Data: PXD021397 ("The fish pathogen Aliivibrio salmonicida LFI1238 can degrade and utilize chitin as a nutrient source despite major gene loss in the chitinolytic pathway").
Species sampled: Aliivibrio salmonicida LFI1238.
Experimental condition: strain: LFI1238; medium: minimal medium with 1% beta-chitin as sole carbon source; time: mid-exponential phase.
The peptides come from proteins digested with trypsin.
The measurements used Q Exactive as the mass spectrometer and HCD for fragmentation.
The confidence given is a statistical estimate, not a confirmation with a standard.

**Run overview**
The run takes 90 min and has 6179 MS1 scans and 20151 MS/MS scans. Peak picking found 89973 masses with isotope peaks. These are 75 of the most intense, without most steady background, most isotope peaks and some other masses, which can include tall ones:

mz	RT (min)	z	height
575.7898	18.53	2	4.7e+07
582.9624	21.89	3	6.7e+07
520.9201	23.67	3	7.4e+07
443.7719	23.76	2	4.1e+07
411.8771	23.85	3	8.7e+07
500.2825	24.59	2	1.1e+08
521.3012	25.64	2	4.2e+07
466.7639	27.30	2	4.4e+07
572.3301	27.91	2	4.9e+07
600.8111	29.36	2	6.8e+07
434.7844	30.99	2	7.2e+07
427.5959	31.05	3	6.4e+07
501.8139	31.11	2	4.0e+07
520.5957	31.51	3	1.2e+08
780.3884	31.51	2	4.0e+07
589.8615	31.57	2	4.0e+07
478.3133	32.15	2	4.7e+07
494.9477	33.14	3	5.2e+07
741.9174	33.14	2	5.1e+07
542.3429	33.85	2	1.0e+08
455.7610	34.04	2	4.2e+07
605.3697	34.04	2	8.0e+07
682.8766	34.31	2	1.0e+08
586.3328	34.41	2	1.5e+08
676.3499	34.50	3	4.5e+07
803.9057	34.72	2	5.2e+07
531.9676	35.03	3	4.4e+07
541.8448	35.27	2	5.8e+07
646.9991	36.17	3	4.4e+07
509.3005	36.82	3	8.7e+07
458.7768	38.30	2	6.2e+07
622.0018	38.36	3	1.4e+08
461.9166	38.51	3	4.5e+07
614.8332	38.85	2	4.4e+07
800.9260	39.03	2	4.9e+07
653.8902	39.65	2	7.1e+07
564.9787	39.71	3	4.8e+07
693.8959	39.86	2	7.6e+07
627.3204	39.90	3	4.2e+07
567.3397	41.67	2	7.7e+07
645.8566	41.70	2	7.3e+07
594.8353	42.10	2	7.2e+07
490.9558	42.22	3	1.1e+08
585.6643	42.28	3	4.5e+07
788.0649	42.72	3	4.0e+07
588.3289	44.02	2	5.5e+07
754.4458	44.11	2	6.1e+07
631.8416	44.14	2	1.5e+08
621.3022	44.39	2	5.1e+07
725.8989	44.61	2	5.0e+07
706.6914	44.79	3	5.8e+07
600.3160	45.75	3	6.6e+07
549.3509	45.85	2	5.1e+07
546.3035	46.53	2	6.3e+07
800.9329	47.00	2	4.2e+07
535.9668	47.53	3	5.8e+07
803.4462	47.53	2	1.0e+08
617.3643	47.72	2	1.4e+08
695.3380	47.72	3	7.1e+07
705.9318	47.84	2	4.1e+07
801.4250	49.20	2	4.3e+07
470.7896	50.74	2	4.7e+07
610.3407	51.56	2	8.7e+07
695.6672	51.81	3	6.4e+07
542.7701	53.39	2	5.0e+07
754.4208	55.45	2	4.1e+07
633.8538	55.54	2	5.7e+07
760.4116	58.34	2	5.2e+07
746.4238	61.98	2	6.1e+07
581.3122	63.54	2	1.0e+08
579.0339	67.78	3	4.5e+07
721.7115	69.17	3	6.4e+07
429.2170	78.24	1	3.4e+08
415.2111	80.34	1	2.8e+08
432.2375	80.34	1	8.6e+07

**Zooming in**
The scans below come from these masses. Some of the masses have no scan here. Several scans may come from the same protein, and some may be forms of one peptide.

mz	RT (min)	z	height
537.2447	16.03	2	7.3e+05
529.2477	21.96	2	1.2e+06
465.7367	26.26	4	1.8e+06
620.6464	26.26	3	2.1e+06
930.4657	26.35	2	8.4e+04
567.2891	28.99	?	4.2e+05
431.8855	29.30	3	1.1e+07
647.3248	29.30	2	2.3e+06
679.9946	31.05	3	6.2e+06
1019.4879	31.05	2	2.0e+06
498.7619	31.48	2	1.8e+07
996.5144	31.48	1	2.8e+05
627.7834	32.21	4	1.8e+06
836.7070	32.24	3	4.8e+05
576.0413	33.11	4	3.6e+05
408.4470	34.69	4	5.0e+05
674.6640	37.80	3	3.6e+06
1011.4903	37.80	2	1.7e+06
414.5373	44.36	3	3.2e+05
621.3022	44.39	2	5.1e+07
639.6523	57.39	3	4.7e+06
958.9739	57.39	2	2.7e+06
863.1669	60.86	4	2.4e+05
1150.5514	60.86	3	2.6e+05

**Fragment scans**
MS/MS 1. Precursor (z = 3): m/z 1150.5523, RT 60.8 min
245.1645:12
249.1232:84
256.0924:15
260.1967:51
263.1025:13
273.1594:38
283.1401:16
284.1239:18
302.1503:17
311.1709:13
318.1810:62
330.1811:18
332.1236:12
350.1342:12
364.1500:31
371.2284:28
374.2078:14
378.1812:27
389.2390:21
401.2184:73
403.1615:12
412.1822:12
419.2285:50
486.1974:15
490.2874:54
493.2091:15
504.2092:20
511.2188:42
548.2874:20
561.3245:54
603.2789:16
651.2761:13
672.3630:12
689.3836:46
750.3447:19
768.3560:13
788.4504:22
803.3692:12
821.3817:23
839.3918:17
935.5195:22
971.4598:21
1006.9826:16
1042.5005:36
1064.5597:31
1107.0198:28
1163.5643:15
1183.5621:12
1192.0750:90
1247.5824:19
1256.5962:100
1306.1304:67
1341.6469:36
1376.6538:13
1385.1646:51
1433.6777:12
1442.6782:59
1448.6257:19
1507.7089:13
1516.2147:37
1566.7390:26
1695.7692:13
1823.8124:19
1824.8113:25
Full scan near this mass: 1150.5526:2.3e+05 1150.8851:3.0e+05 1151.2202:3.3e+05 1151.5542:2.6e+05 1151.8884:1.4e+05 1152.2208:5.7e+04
Sequences that fit:
* AVFTFDSAVEGLEAAYAREENDEFVQATEIK, confident, 99%
Protein: 2,3-bisphosphoglycerate-independent phosphoglycerate mutase (gpmI, B6EHF5)
Annotated peaks:
249.12	internal FT
260.20	y2
263.10	internal FD
318.18	b3
332.12	internal FDS-18
350.13	internal FDS
364.15	internal TFD
371.23	y3-18
389.24	y3
401.22	b4-18
419.23	b4
490.29	y4
511.22	internal FTFD
548.29	b5-18
561.32	y5
672.36	y6-17
689.38	y6
750.34	b7-18
768.36	b7
788.45	y7
821.38	b8-18
839.39	b8
935.52	y8
971.46	y16^2+
1006.98	y17^2+
1042.50	y18^2+
1064.56	y9
1107.02	y19^2+
1163.56	y20^2+
1183.56	y21-17^2+
1192.08	y21^2+
1247.58	y22-18^2+
1256.60	y22^2+
1306.13	y23^2+
1341.65	y24^2+
1376.65	y25-17^2+
1385.16	y25^2+
1433.68	y26-18^2+
1442.68	y26^2+
1507.71	y27-17^2+
1516.21	y27^2+
1566.74	y28^2+

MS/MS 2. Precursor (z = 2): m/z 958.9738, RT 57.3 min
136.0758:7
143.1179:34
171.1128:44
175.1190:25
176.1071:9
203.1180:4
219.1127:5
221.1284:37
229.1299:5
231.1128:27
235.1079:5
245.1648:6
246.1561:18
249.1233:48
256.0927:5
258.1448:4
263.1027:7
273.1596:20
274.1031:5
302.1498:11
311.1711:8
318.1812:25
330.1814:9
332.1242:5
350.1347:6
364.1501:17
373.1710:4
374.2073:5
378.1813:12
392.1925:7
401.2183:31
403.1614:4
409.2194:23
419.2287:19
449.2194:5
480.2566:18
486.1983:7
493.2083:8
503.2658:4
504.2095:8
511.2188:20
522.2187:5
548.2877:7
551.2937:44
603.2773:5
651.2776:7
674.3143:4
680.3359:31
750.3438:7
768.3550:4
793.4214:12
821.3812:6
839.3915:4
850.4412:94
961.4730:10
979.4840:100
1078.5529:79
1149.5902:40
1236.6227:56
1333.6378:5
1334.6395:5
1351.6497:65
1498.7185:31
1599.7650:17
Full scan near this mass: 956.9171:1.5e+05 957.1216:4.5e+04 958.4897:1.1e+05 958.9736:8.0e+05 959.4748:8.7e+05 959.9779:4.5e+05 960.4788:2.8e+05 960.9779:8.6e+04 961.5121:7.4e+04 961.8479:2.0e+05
Against scan 1, this peptide measures about 1532.70 Da lighter. Recurring here: scan 1's b3, b4, b7 and b8.
Sequences that fit:
* AVFTFDSAVEGLEAAYAR, confident, 99%
Protein: 2,3-bisphosphoglycerate-independent phosphoglycerate mutase (gpmI, B6EHF5)
Annotated peaks:
136.08	Imm-Y
143.12	a2
171.11	b2
175.12	y1
221.13	internal FT-28
229.13	y2-17
231.11	internal FT-18
235.11	internal AY
246.16	y2
249.12	internal FT
256.09	internal DSA-18
258.14	internal SAV
263.10	internal FD
274.10	internal DSA
318.18	b3
332.12	internal FDS-18
350.13	internal FDS
364.15	internal TFD
373.17	internal DSAV
392.19	y3-17
401.22	b4-18
409.22	y3
419.23	b4
480.26	y4
511.22	internal FTFD
548.29	b5-18
551.29	y5
680.34	y6
750.34	b7-18
768.36	b7
793.42	y7
821.38	b8-18
839.39	b8
850.44	y8
961.47	y9-18
979.48	y9
1078.55	y10
1149.59	y11
1236.62	y12
1333.64	y13-18
1334.64	y13-18 iso1
1351.65	y13
1498.72	y14
1599.77	y15

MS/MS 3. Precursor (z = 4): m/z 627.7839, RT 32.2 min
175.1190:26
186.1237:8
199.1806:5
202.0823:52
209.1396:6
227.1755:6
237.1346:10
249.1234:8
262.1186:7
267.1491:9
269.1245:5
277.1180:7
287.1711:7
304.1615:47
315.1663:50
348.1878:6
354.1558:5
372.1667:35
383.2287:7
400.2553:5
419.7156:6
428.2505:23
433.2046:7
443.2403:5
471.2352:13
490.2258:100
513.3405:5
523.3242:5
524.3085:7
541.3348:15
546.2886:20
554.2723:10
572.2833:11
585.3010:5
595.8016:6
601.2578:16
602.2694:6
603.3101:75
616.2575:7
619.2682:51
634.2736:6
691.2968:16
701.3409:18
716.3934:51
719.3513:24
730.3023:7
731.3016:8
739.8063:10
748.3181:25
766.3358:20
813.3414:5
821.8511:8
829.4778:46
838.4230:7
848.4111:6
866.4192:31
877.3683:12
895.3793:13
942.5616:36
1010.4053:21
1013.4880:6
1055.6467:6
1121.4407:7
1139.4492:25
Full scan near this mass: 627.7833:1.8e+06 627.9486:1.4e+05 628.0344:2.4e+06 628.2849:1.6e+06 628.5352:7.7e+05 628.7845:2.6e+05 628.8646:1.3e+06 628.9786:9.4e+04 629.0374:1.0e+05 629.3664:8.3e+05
Sequences that fit:
* YAHVTFFFNGGKEDEFEGEER, confident, 99%
Protein: 2,3-bisphosphoglycerate-independent phosphoglycerate mutase (gpmI, B6EHF5)
Annotated peaks:
175.12	y1
186.12	internal GK
209.14	internal HV-28
237.13	internal HV
249.12	internal TF
262.12	internal FN
277.12	internal EF
304.16	y2
315.17	internal GKE
354.16	b3-18
372.17	b3
433.20	y3
443.24	a4
471.24	b4
490.23	y4
554.27	b5-18
572.28	b5
601.26	y5-18
619.27	y5
634.27	y10^2+
691.30	y12^2+
701.34	b6-18
719.35	b6
739.81	y13-17^2+
748.32	y13^2+
766.34	y6
813.34	y14-17^2+
821.85	y14^2+
838.42	a7
848.41	b7-18
866.42	b7
877.37	y7-18
895.38	y7
1010.41	y8
1013.49	b8
1121.44	y9-18
1139.45	y9

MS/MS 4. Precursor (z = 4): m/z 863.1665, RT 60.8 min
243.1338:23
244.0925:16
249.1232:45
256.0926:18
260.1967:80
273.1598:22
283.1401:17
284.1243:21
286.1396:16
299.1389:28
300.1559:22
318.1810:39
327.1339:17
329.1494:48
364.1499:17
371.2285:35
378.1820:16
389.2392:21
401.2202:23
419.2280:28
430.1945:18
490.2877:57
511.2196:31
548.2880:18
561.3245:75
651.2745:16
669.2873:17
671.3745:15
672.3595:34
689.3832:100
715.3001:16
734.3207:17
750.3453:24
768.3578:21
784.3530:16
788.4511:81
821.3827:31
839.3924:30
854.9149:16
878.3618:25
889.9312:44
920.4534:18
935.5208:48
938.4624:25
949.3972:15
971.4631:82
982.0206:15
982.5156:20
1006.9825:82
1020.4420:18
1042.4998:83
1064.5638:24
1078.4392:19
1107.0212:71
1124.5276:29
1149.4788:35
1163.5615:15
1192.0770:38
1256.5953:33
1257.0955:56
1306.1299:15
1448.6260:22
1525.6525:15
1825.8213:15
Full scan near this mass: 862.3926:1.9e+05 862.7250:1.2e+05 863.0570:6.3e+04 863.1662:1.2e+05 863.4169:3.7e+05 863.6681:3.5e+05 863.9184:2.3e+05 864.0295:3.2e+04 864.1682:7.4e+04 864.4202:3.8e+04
The same neutral mass as scan 1, in a different charge state and at about the same time. The peaks in common include that scan's y16^2+, y17^2+, y18^2+, y19^2+, y20^2+, y21^2+, y22^2+ and y23^2+.
Sequences that fit:
* AVFTFDSAVEGLEAAYAREENDEFVQATEIK, confident, 99%
Protein: 2,3-bisphosphoglycerate-independent phosphoglycerate mutase (gpmI, B6EHF5)
Annotated peaks:
243.13	internal LE
244.09	internal EN
249.12	internal FT
260.20	y2
286.14	internal VEG
300.16	internal AVE
318.18	b3
364.15	internal TFD
371.23	y3-18
389.24	y3
401.22	b4-18
419.23	b4
430.19	internal QATE
490.29	y4
511.22	internal FTFD
548.29	b5-18
561.32	y5
671.37	y6-18
672.36	y6-17
689.38	y6
750.35	b7-18
768.36	b7
788.45	y7
821.38	b8-18
839.39	b8
889.93	y15^2+
920.45	b9-18
935.52	y8
938.46	b9
971.46	y16^2+
1006.98	y17^2+
1042.50	y18^2+
1064.56	y9
1107.02	y19^2+
1124.53	b11
1163.56	y20^2+
1192.08	y21^2+
1256.60	y22^2+
1257.10	y22^2+ iso1
1306.13	y23^2+

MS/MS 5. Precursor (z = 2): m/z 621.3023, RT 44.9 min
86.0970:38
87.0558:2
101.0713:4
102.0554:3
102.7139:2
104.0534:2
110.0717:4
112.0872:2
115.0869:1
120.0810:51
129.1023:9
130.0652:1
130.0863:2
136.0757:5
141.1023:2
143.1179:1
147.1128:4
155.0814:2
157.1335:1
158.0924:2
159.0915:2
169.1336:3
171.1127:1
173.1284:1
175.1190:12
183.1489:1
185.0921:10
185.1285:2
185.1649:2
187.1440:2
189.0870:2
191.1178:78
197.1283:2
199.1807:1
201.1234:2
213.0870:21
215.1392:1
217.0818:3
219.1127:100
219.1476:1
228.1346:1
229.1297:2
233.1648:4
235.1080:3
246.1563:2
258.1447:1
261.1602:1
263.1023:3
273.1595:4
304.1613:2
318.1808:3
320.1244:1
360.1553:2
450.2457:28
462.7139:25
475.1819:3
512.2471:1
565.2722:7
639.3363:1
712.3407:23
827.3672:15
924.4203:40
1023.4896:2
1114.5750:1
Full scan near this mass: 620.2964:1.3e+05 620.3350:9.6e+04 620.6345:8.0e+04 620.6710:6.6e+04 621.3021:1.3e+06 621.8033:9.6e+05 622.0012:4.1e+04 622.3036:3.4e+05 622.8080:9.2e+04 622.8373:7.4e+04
Sequences that fit:
* AFVPDFDGFAR, confident, 99%
Protein: 2,3-bisphosphoglycerate-independent phosphoglycerate mutase (gpmI, B6EHF5)
Annotated peaks:
112.09	Imm-R-17
120.08	Imm-F
158.09	y1-17
169.13	internal VP-28
175.12	y1
185.09	internal PD-28
191.12	a2
197.13	internal VP
213.09	internal PD
219.11	b2
229.13	y2-17
235.11	internal DF-28
246.16	y2
263.10	internal DF
318.18	b3
320.12	internal FDG
360.16	internal PDF
450.25	y4
462.71	y8^2+
475.18	internal PDFD
512.25	y9^2+
565.27	y5
712.34	y6
827.37	y7
924.42	y8
1023.49	y9

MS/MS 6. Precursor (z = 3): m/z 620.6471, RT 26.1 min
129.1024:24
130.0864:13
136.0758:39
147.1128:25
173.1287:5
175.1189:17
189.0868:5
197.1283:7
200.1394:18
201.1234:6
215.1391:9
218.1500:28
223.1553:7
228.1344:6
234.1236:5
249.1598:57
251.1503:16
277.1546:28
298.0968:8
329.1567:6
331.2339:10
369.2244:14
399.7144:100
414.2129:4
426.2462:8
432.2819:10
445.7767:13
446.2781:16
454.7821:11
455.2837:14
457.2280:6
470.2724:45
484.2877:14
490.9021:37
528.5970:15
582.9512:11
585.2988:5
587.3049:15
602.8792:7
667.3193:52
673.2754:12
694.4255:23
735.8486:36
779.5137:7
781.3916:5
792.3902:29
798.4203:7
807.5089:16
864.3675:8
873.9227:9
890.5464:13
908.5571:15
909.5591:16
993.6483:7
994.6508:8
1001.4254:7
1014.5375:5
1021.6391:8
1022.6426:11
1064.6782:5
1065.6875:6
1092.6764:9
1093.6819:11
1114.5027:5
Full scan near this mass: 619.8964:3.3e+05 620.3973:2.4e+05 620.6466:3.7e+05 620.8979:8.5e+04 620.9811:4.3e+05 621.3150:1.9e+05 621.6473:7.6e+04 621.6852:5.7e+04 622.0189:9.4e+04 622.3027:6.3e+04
Sequences that fit:
* IYLHC[+57.0215]FLDGRDTPPR, confident, 99%
Protein: 2,3-bisphosphoglycerate-independent phosphoglycerate mutase (gpmI, B6EHF5)
Annotated peaks:
136.08	Imm-Y
175.12	y1
223.16	internal LH-28
249.16	a2
251.15	internal LH
277.15	b2
298.10	internal HC[+57.0215]
329.16	internal DGR
369.22	y3
399.71	y7^2+
414.21	internal YLH
457.23	y8^2+
470.27	y4
490.90	y12^3+
528.60	y13^3+
582.95	y14^3+
585.30	y5
587.30	y10^2+
667.32	y11^2+
735.85	y12^2+
781.39	y7-17
792.39	y13^2+
798.42	y7
873.92	y14^2+

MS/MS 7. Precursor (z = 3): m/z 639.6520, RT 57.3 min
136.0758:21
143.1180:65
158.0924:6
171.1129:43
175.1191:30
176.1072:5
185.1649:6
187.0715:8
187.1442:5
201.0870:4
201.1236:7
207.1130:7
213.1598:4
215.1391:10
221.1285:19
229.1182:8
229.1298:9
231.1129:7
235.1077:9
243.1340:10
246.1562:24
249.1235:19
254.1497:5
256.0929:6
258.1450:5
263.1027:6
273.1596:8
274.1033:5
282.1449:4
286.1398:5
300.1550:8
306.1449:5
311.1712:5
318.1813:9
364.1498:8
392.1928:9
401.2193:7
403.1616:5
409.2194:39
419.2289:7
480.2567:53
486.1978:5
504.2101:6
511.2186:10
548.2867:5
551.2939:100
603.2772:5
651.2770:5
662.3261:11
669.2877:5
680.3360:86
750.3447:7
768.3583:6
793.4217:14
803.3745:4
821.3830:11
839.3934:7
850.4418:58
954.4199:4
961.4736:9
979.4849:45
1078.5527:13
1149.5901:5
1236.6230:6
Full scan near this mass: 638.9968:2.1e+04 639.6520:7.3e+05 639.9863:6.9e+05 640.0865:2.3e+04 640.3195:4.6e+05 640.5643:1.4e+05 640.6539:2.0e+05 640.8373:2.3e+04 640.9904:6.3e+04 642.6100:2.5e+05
The same neutral mass as scan 2, at another charge and at about the same time. The peaks in common include that scan's y5, y6, y7, y8, y9, y10, y11 and y12.
Sequences that fit:
* AVFTFDSAVEGLEAAYAR, confident, 99%
Protein: 2,3-bisphosphoglycerate-independent phosphoglycerate mutase (gpmI, B6EHF5)
Annotated peaks:
136.08	Imm-Y
143.12	a2
158.09	y1-17
171.11	b2
175.12	y1
187.07	internal EG
201.09	internal EA
201.12	internal VE-28
207.11	internal AY-28
215.14	internal LE-28
221.13	internal FT-28
229.12	internal VE
229.13	y2-17
231.11	internal FT-18
235.11	internal AY
243.13	internal LE
246.16	y2
249.12	internal FT
256.09	internal DSA-18
258.15	internal SAV
263.10	internal FD
274.10	internal DSA
282.14	internal AVE-18
286.14	internal VEG
300.16	internal AVE
306.14	internal AAY
318.18	b3
364.15	internal TFD
392.19	y3-17
401.22	b4-18
409.22	y3
419.23	b4
480.26	y4
511.22	internal FTFD
548.29	b5-18
551.29	y5
662.33	y6-18
680.34	y6
750.34	b7-18
768.36	b7
793.42	y7
821.38	b8-18
839.39	b8
850.44	y8
961.47	y9-18
979.48	y9
1078.55	y10
1149.59	y11
1236.62	y12

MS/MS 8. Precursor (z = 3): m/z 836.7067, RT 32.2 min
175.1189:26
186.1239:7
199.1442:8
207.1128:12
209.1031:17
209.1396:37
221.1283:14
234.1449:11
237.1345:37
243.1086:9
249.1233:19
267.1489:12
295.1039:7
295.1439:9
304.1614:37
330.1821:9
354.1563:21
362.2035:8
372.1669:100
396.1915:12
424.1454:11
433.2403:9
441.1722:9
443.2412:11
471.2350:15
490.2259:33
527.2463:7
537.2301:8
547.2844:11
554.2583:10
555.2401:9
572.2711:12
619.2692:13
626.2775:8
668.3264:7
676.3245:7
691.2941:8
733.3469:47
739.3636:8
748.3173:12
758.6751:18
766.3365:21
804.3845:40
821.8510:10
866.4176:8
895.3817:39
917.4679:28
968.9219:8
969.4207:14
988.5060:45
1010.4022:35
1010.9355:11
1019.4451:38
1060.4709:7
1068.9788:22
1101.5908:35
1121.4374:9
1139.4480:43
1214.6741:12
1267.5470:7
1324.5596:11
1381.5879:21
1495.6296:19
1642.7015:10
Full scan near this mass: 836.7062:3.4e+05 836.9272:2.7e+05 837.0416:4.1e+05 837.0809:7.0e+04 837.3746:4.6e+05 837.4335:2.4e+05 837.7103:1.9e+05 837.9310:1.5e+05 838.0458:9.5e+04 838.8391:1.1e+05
Same neutral mass as scan 3, in a different charge state and at about the same time. Recurring here: scan 3's y5, y6, y7, y8, y9, y12^2+, y13^2+ and y14^2+.
Sequences that fit:
* YAHVTFFFNGGKEDEFEGEER, confident, 99%
Protein: 2,3-bisphosphoglycerate-independent phosphoglycerate mutase (gpmI, B6EHF5)
Annotated peaks:
175.12	y1
186.12	internal GK
207.11	a2
209.10	internal AH
209.14	internal HV-28
221.13	internal TF-28
237.13	internal HV
249.12	internal TF
267.15	internal FF-28
295.14	internal FF
304.16	y2
354.16	b3-18
372.17	b3
396.19	internal TFF
443.24	a4
471.24	b4
490.23	y4
619.27	y5
691.29	y12^2+
748.32	y13^2+
758.68	y19^3+
766.34	y6
821.85	y14^2+
866.42	b7
895.38	y7
968.92	y16^2+
969.42	y16^2+ iso1
1010.40	y8
1010.94	y17-17^2+
1019.45	y17^2+
1060.47	y18-17^2+
1068.98	y18^2+
1121.44	y9-18
1139.45	y9
1267.55	y10
1324.56	y11
1381.59	y12
1495.63	y13
1642.70	y14

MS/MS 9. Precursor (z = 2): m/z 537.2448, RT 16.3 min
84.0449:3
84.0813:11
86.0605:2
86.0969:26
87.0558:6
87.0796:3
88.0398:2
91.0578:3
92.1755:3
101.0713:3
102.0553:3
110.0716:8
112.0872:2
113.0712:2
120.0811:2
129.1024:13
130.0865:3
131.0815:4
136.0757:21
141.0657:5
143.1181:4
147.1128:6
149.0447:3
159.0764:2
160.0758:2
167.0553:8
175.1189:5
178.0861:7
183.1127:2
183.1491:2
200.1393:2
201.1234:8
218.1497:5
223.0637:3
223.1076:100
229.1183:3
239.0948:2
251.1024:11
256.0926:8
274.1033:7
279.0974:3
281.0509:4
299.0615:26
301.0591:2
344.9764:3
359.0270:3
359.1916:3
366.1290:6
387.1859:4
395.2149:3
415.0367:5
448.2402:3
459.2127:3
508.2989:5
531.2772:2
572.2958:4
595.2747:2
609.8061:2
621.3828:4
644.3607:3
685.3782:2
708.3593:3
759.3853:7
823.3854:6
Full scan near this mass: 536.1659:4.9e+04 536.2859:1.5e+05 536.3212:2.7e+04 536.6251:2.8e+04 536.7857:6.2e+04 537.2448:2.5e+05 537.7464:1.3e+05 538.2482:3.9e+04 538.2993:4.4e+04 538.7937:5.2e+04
Sequences that fit:
* SYDLM[+15.9949]TEAK, confident, 99%
Protein: 2,3-bisphosphoglycerate-independent phosphoglycerate mutase (gpmI, B6EHF5)
Annotated peaks:
84.04	Imm-E-18
84.08	Imm-K-17
86.10	Imm-L/I
88.04	Imm-D
102.06	Imm-E
129.10	y1-18
130.09	y1-17
136.08	Imm-Y
147.11	y1
200.14	y2-18
201.12	y2-17
218.15	y2
223.11	a2
229.12	internal DL
251.10	b2
279.10	internal YD
366.13	b3
448.24	y4
531.28	y5-64
595.27	y5
644.36	y6-64
708.36	y6
759.39	y7-64
823.39	y7
Likely co-fragmented peptide: GTDIILHM[+15.9949]R (2+, m/z 536.28): b2 159.08, y1 175.12, b3 274.10, b4 387.19, y3 459.21, y4 572.30, y5 685.38

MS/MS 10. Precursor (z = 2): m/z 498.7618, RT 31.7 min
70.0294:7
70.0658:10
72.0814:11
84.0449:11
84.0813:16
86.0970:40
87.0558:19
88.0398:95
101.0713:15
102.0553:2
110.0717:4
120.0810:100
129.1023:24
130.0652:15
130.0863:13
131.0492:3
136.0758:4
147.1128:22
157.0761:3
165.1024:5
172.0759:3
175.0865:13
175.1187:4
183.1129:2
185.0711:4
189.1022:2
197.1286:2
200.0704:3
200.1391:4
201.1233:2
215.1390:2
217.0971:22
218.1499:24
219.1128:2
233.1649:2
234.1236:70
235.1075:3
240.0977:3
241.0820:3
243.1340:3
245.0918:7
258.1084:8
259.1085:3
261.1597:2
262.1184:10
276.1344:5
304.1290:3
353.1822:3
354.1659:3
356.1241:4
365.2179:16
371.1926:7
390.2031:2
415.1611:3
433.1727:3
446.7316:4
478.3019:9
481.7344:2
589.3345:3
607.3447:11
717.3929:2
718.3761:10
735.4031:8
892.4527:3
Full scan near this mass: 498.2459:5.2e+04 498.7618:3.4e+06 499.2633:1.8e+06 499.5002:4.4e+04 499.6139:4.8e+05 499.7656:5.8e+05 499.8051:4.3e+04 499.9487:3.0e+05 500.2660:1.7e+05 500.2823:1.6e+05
Sequences that fit:
* NFQELFAK, confident, 99%
Protein: 2,3-bisphosphoglycerate-independent phosphoglycerate mutase (gpmI, B6EHF5)
Annotated peaks:
84.04	Imm-E-18
84.08	Imm-K-17
86.10	Imm-L/I
87.06	a1
101.07	Imm-Q
102.06	Imm-E
120.08	Imm-F
129.10	y1-18
130.09	y1-17
147.11	y1
200.14	y2-18
201.12	y2-17
215.14	internal EL-28
218.15	y2
219.11	internal FA
233.16	internal LF-28
234.12	a2
240.10	internal QE-18
243.13	internal EL
245.09	b2-17
258.11	internal QE
261.16	internal LF
262.12	b2
276.13	internal FQ
353.18	internal QEL-18
365.22	y3
371.19	internal QEL
390.20	internal ELF
478.30	y4
589.33	y5-18
607.34	y5
717.39	y6-18
718.38	y6-17
735.40	y6

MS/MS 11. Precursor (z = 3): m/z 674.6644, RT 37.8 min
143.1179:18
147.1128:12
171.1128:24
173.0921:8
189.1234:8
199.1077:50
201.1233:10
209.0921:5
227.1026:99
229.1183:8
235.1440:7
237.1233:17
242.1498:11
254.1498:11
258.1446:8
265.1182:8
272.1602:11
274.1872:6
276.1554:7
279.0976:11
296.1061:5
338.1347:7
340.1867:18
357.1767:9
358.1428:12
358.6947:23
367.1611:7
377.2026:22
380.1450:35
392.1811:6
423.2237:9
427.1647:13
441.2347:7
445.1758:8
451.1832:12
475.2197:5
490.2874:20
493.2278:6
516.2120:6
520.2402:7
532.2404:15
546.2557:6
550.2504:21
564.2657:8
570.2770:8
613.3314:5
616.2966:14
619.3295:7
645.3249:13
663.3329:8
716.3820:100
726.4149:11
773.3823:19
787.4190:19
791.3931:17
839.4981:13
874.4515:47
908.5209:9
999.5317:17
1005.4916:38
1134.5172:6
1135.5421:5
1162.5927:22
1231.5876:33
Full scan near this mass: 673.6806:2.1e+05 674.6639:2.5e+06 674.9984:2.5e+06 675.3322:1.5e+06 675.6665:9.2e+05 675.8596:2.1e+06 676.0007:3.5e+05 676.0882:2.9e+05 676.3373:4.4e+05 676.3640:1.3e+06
Sequences that fit:
* VATYDLQPEMSAPELTEK, confident, 99%
Protein: 2,3-bisphosphoglycerate-independent phosphoglycerate mutase (gpmI, B6EHF5)
Annotated peaks:
143.12	a2
147.11	y1
171.11	b2
173.09	internal AT
199.11	internal PE-28
201.12	internal DL-28
209.09	internal PE-18
227.10	internal PE
229.12	internal DL
237.12	internal TY-28
242.15	internal LQ
254.15	b3-18
258.14	y2-18
265.12	internal TY
272.16	b3
276.16	y2
279.10	internal YD
340.19	internal PEL
357.18	internal DLQ
358.14	internal PEM
358.69	y6^2+
377.20	y3
380.15	internal TYD
392.18	internal YDL
441.23	internal PELT
445.18	internal PEMS
451.18	internal ATYD
490.29	y4
493.23	internal TYDL
516.21	internal PEMSA
520.24	internal YDLQ
532.24	b5-18
550.25	b5
570.28	internal PELTE
616.30	y11^2+
619.33	y5
645.32	b6-18
663.33	b6
716.38	y6
773.38	b7-18
787.42	y7
791.39	b7
874.45	y8
1005.49	y9
1231.59	y11

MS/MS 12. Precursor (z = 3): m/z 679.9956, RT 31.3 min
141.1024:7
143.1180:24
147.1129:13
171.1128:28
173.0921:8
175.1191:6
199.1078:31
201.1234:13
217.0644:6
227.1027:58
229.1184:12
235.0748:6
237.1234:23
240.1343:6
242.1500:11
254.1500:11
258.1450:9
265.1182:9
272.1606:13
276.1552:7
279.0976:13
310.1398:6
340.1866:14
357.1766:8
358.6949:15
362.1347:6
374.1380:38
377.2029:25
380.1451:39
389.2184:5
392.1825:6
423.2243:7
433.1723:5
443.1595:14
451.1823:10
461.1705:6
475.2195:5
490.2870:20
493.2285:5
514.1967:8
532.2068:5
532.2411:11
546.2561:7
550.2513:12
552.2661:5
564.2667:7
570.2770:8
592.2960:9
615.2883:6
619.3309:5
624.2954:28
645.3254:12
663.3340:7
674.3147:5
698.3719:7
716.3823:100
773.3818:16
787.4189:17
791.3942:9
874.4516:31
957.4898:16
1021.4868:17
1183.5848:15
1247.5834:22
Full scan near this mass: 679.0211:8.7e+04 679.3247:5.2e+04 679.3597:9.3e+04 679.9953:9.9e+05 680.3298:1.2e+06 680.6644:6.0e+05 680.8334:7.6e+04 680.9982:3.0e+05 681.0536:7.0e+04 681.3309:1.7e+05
Against scan 11, the neutral mass is about 15.99 Da heavier. Recurring here: that scan's y2, y3, y4, y5, y6, y6^2+, y7 and y8. Shifted by that mass, divided by the ion's charge: scan 11's y9 to 1021.49, y11 to 1247.58, y11^2+ to 624.30.
Sequences that fit:
* VATYDLQPEM[+15.9949]SAPELTEK, confident, 99%
Protein: 2,3-bisphosphoglycerate-independent phosphoglycerate mutase (gpmI, B6EHF5)
Annotated peaks:
143.12	a2
147.11	y1
171.11	b2
173.09	internal AT
199.11	internal PE-28
201.12	internal DL-28
217.06	internal M[+15.9949]S-18
227.10	internal PE
229.12	internal DL
235.07	internal M[+15.9949]S
237.12	internal TY-28
242.15	internal LQ
254.15	b3-18
258.15	y2-18
265.12	internal TY
272.16	b3
276.16	y2
279.10	internal YD
340.19	internal PEL
357.18	internal DLQ
358.69	y6^2+
362.13	internal TYD-18
374.14	internal PEM[+15.9949]
377.20	y3
380.15	internal TYD
392.18	internal YDL
451.18	internal ATYD
461.17	internal PEM[+15.9949]S
490.29	y4
493.23	internal TYDL
532.21	internal PEM[+15.9949]SA
532.24	b5-18
550.25	b5
570.28	internal PELTE
592.30	y11-64^2+
615.29	y11-18^2+
619.33	y5
624.30	y11^2+
645.33	b6-18
663.33	b6
674.31	prec-17^3+
698.37	y6-18
716.38	y6
773.38	b7-18
787.42	y7
791.39	b7
874.45	y8
957.49	y9-64
1021.49	y9
1183.58	y11-64
1247.58	y11

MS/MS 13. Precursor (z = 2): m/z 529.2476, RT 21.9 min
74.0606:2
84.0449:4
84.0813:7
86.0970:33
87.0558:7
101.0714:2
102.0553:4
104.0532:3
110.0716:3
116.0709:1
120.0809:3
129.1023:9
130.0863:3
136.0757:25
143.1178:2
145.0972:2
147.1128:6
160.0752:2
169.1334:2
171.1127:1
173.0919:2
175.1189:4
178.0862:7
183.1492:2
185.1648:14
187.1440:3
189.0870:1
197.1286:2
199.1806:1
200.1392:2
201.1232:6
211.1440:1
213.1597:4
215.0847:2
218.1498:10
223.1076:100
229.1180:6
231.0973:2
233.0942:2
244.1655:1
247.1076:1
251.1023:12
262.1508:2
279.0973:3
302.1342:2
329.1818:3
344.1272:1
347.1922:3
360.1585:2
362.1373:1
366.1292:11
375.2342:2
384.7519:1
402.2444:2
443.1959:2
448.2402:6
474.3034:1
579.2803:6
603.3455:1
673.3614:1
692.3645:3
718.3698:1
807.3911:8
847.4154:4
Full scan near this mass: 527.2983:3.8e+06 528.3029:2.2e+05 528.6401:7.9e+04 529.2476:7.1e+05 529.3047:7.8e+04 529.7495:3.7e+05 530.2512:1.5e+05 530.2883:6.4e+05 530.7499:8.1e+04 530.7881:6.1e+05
Relative to scan 9, this peptide measures about 15.99 Da lighter. Shared peaks include scan 9's b2, b3, y1, y2 and y4. Moved by the same mass: scan 9's y5 to 579.28, y6 to 692.36, y7 to 807.39.
Sequences that fit:
* SYDLMTEAK, confident, 99%
Protein: 2,3-bisphosphoglycerate-independent phosphoglycerate mutase (gpmI, B6EHF5)
Annotated peaks:
74.06	Imm-T
84.04	Imm-E-18
84.08	Imm-K-17
86.10	Imm-L/I
102.06	Imm-E
104.05	Imm-M
129.10	y1-18
130.09	y1-17
136.08	Imm-Y
147.11	y1
200.14	y2-18
201.12	y2-17
218.15	y2
223.11	a2
229.12	internal DL
231.10	internal TE
233.09	b2-18
251.10	b2
279.10	internal YD
302.13	internal TEA
329.18	y3-18
344.13	internal MTE-18
347.19	y3
360.16	internal DLM
362.14	internal MTE
366.13	b3
448.24	y4
579.28	y5
692.36	y6
807.39	y7

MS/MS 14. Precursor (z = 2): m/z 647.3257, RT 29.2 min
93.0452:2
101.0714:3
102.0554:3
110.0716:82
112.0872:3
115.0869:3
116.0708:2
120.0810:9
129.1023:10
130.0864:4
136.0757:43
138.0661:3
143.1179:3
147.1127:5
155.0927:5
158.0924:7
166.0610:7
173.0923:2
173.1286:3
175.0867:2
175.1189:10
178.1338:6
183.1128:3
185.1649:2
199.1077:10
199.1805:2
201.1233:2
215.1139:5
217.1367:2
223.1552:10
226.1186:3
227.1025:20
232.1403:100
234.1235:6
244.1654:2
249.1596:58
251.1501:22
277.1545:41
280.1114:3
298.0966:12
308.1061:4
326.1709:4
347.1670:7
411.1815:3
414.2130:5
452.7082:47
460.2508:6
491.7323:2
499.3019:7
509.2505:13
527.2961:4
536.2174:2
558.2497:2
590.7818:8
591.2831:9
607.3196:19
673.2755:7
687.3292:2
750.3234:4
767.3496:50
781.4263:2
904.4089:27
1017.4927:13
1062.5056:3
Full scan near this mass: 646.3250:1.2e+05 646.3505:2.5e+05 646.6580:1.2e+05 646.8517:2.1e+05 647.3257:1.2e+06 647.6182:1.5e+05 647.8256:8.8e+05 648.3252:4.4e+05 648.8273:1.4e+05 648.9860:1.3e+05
Against scan 6, this peptide measures about 566.28 Da lighter. Shared peaks include scan 6's b2 and y1. Moved by the same mass, divided by the ion's charge: scan 6's y7 to 232.14 (y2 here), y12^2+ to 452.71 (y7^2+ here), y13^2+ to 509.25 (y8^2+ here), y14^2+ to 590.78 (y9^2+ here).
Sequences that fit:
* IYLHC[+57.0215]FLDGR, confident, 99%
Protein: 2,3-bisphosphoglycerate-independent phosphoglycerate mutase (gpmI, B6EHF5)
Annotated peaks:
110.07	Imm-H
112.09	Imm-R-17
120.08	Imm-F
136.08	Imm-Y
158.09	y1-17
175.12	y1
215.11	y2-17
223.16	internal LH-28
232.14	y2
249.16	a2
251.15	internal LH
277.15	b2
280.11	internal C[+57.0215]F-28
298.10	internal HC[+57.0215]
308.11	internal C[+57.0215]F
347.17	y3
411.18	internal LHC[+57.0215]
414.21	internal YLH
452.71	y7^2+
460.25	y4
499.30	a4
509.25	y8^2+
527.30	b4
536.22	internal C[+57.0215]FLD
558.25	internal LHC[+57.0215]F
590.78	y9^2+
591.28	y9^2+ iso1
607.32	y5
687.33	b5
750.32	y6-17
767.35	y6
904.41	y7
1017.49	y8
1062.51	b8

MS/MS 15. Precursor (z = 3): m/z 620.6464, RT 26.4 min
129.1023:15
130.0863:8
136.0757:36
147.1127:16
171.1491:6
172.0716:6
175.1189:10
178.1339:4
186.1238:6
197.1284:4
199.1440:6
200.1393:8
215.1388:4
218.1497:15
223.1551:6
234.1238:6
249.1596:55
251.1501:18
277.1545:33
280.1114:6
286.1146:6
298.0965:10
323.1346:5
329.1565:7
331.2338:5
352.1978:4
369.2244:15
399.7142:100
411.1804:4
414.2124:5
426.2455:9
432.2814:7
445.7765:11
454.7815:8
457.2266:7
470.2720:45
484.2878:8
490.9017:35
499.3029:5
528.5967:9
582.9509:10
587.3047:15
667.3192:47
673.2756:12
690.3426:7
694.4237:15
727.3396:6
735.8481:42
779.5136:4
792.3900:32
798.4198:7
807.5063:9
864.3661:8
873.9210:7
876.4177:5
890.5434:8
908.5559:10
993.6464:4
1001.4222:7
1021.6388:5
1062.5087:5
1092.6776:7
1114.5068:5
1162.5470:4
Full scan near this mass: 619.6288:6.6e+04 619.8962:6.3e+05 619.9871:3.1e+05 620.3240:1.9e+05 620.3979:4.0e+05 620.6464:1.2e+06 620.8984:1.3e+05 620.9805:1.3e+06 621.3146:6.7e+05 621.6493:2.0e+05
Same precursor as scan 6 and at about the same time. Shared peaks include that scan's y10^2+, y11^2+, y12^2+, y12^3+, y13^2+, y13^3+, y14^2+ and y14^3+.
Sequences that fit:
* IYLHC[+57.0215]FLDGRDTPPR, confident, 99%
Protein: 2,3-bisphosphoglycerate-independent phosphoglycerate mutase (gpmI, B6EHF5)
Annotated peaks:
136.08	Imm-Y
175.12	y1
223.16	internal LH-28
249.16	a2
251.15	internal LH
277.15	b2
298.10	internal HC[+57.0215]
329.16	internal DGR
352.20	y3-17
369.22	y3
399.71	y7^2+
411.18	internal LHC[+57.0215]
414.21	internal YLH
457.23	y8^2+
470.27	y4
490.90	y12^3+
528.60	y13^3+
582.95	y14^3+
587.30	y10^2+
667.32	y11^2+
727.34	y12-17^2+
735.85	y12^2+
792.39	y13^2+
798.42	y7
873.92	y14^2+
1062.51	b8

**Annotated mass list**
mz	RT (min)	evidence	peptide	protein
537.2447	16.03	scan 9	SYDLM[+15.9949]TEAK	gpmI
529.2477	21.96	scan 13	SYDLMTEAK	gpmI
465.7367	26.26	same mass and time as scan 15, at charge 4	IYLHC[+57.0215]FLDGRDTPPR	gpmI
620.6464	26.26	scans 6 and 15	IYLHC[+57.0215]FLDGRDTPPR	gpmI
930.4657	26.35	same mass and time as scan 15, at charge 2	IYLHC[+57.0215]FLDGRDTPPR	gpmI
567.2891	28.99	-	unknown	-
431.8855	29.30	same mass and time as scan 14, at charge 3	IYLHC[+57.0215]FLDGR	gpmI
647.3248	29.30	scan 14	IYLHC[+57.0215]FLDGR	gpmI
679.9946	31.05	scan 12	VATYDLQPEM[+15.9949]SAPELTEK	gpmI
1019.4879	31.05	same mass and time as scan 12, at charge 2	VATYDLQPEM[+15.9949]SAPELTEK	gpmI
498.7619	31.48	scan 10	NFQELFAK	gpmI
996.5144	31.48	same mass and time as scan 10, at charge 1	NFQELFAK	gpmI
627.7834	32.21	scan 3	YAHVTFFFNGGKEDEFEGEER	gpmI
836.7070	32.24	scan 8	YAHVTFFFNGGKEDEFEGEER	gpmI
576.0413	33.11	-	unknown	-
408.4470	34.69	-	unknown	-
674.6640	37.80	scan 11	VATYDLQPEMSAPELTEK	gpmI
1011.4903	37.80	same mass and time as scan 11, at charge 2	VATYDLQPEMSAPELTEK	gpmI
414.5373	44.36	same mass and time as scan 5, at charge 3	AFVPDFDGFAR	gpmI
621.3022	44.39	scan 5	AFVPDFDGFAR	gpmI
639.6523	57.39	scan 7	AVFTFDSAVEGLEAAYAR	gpmI
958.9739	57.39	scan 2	AVFTFDSAVEGLEAAYAR	gpmI
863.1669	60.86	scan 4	AVFTFDSAVEGLEAAYAREENDEFVQATEIK	gpmI
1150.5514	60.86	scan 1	AVFTFDSAVEGLEAAYAREENDEFVQATEIK	gpmI

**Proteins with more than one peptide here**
- Scans 1, 2, 3, 4, 5, 6, 7, 8, 9, 10, 11, 12, 13, 14 and 15: 9 peptides of 2,3-bisphosphoglycerate-independent phosphoglycerate mutase (gpmI, B6EHF5). These scans cover residues 151-165, 173-180, 208-247, 278-288, 341-361 and 369-386 of its 516 residues.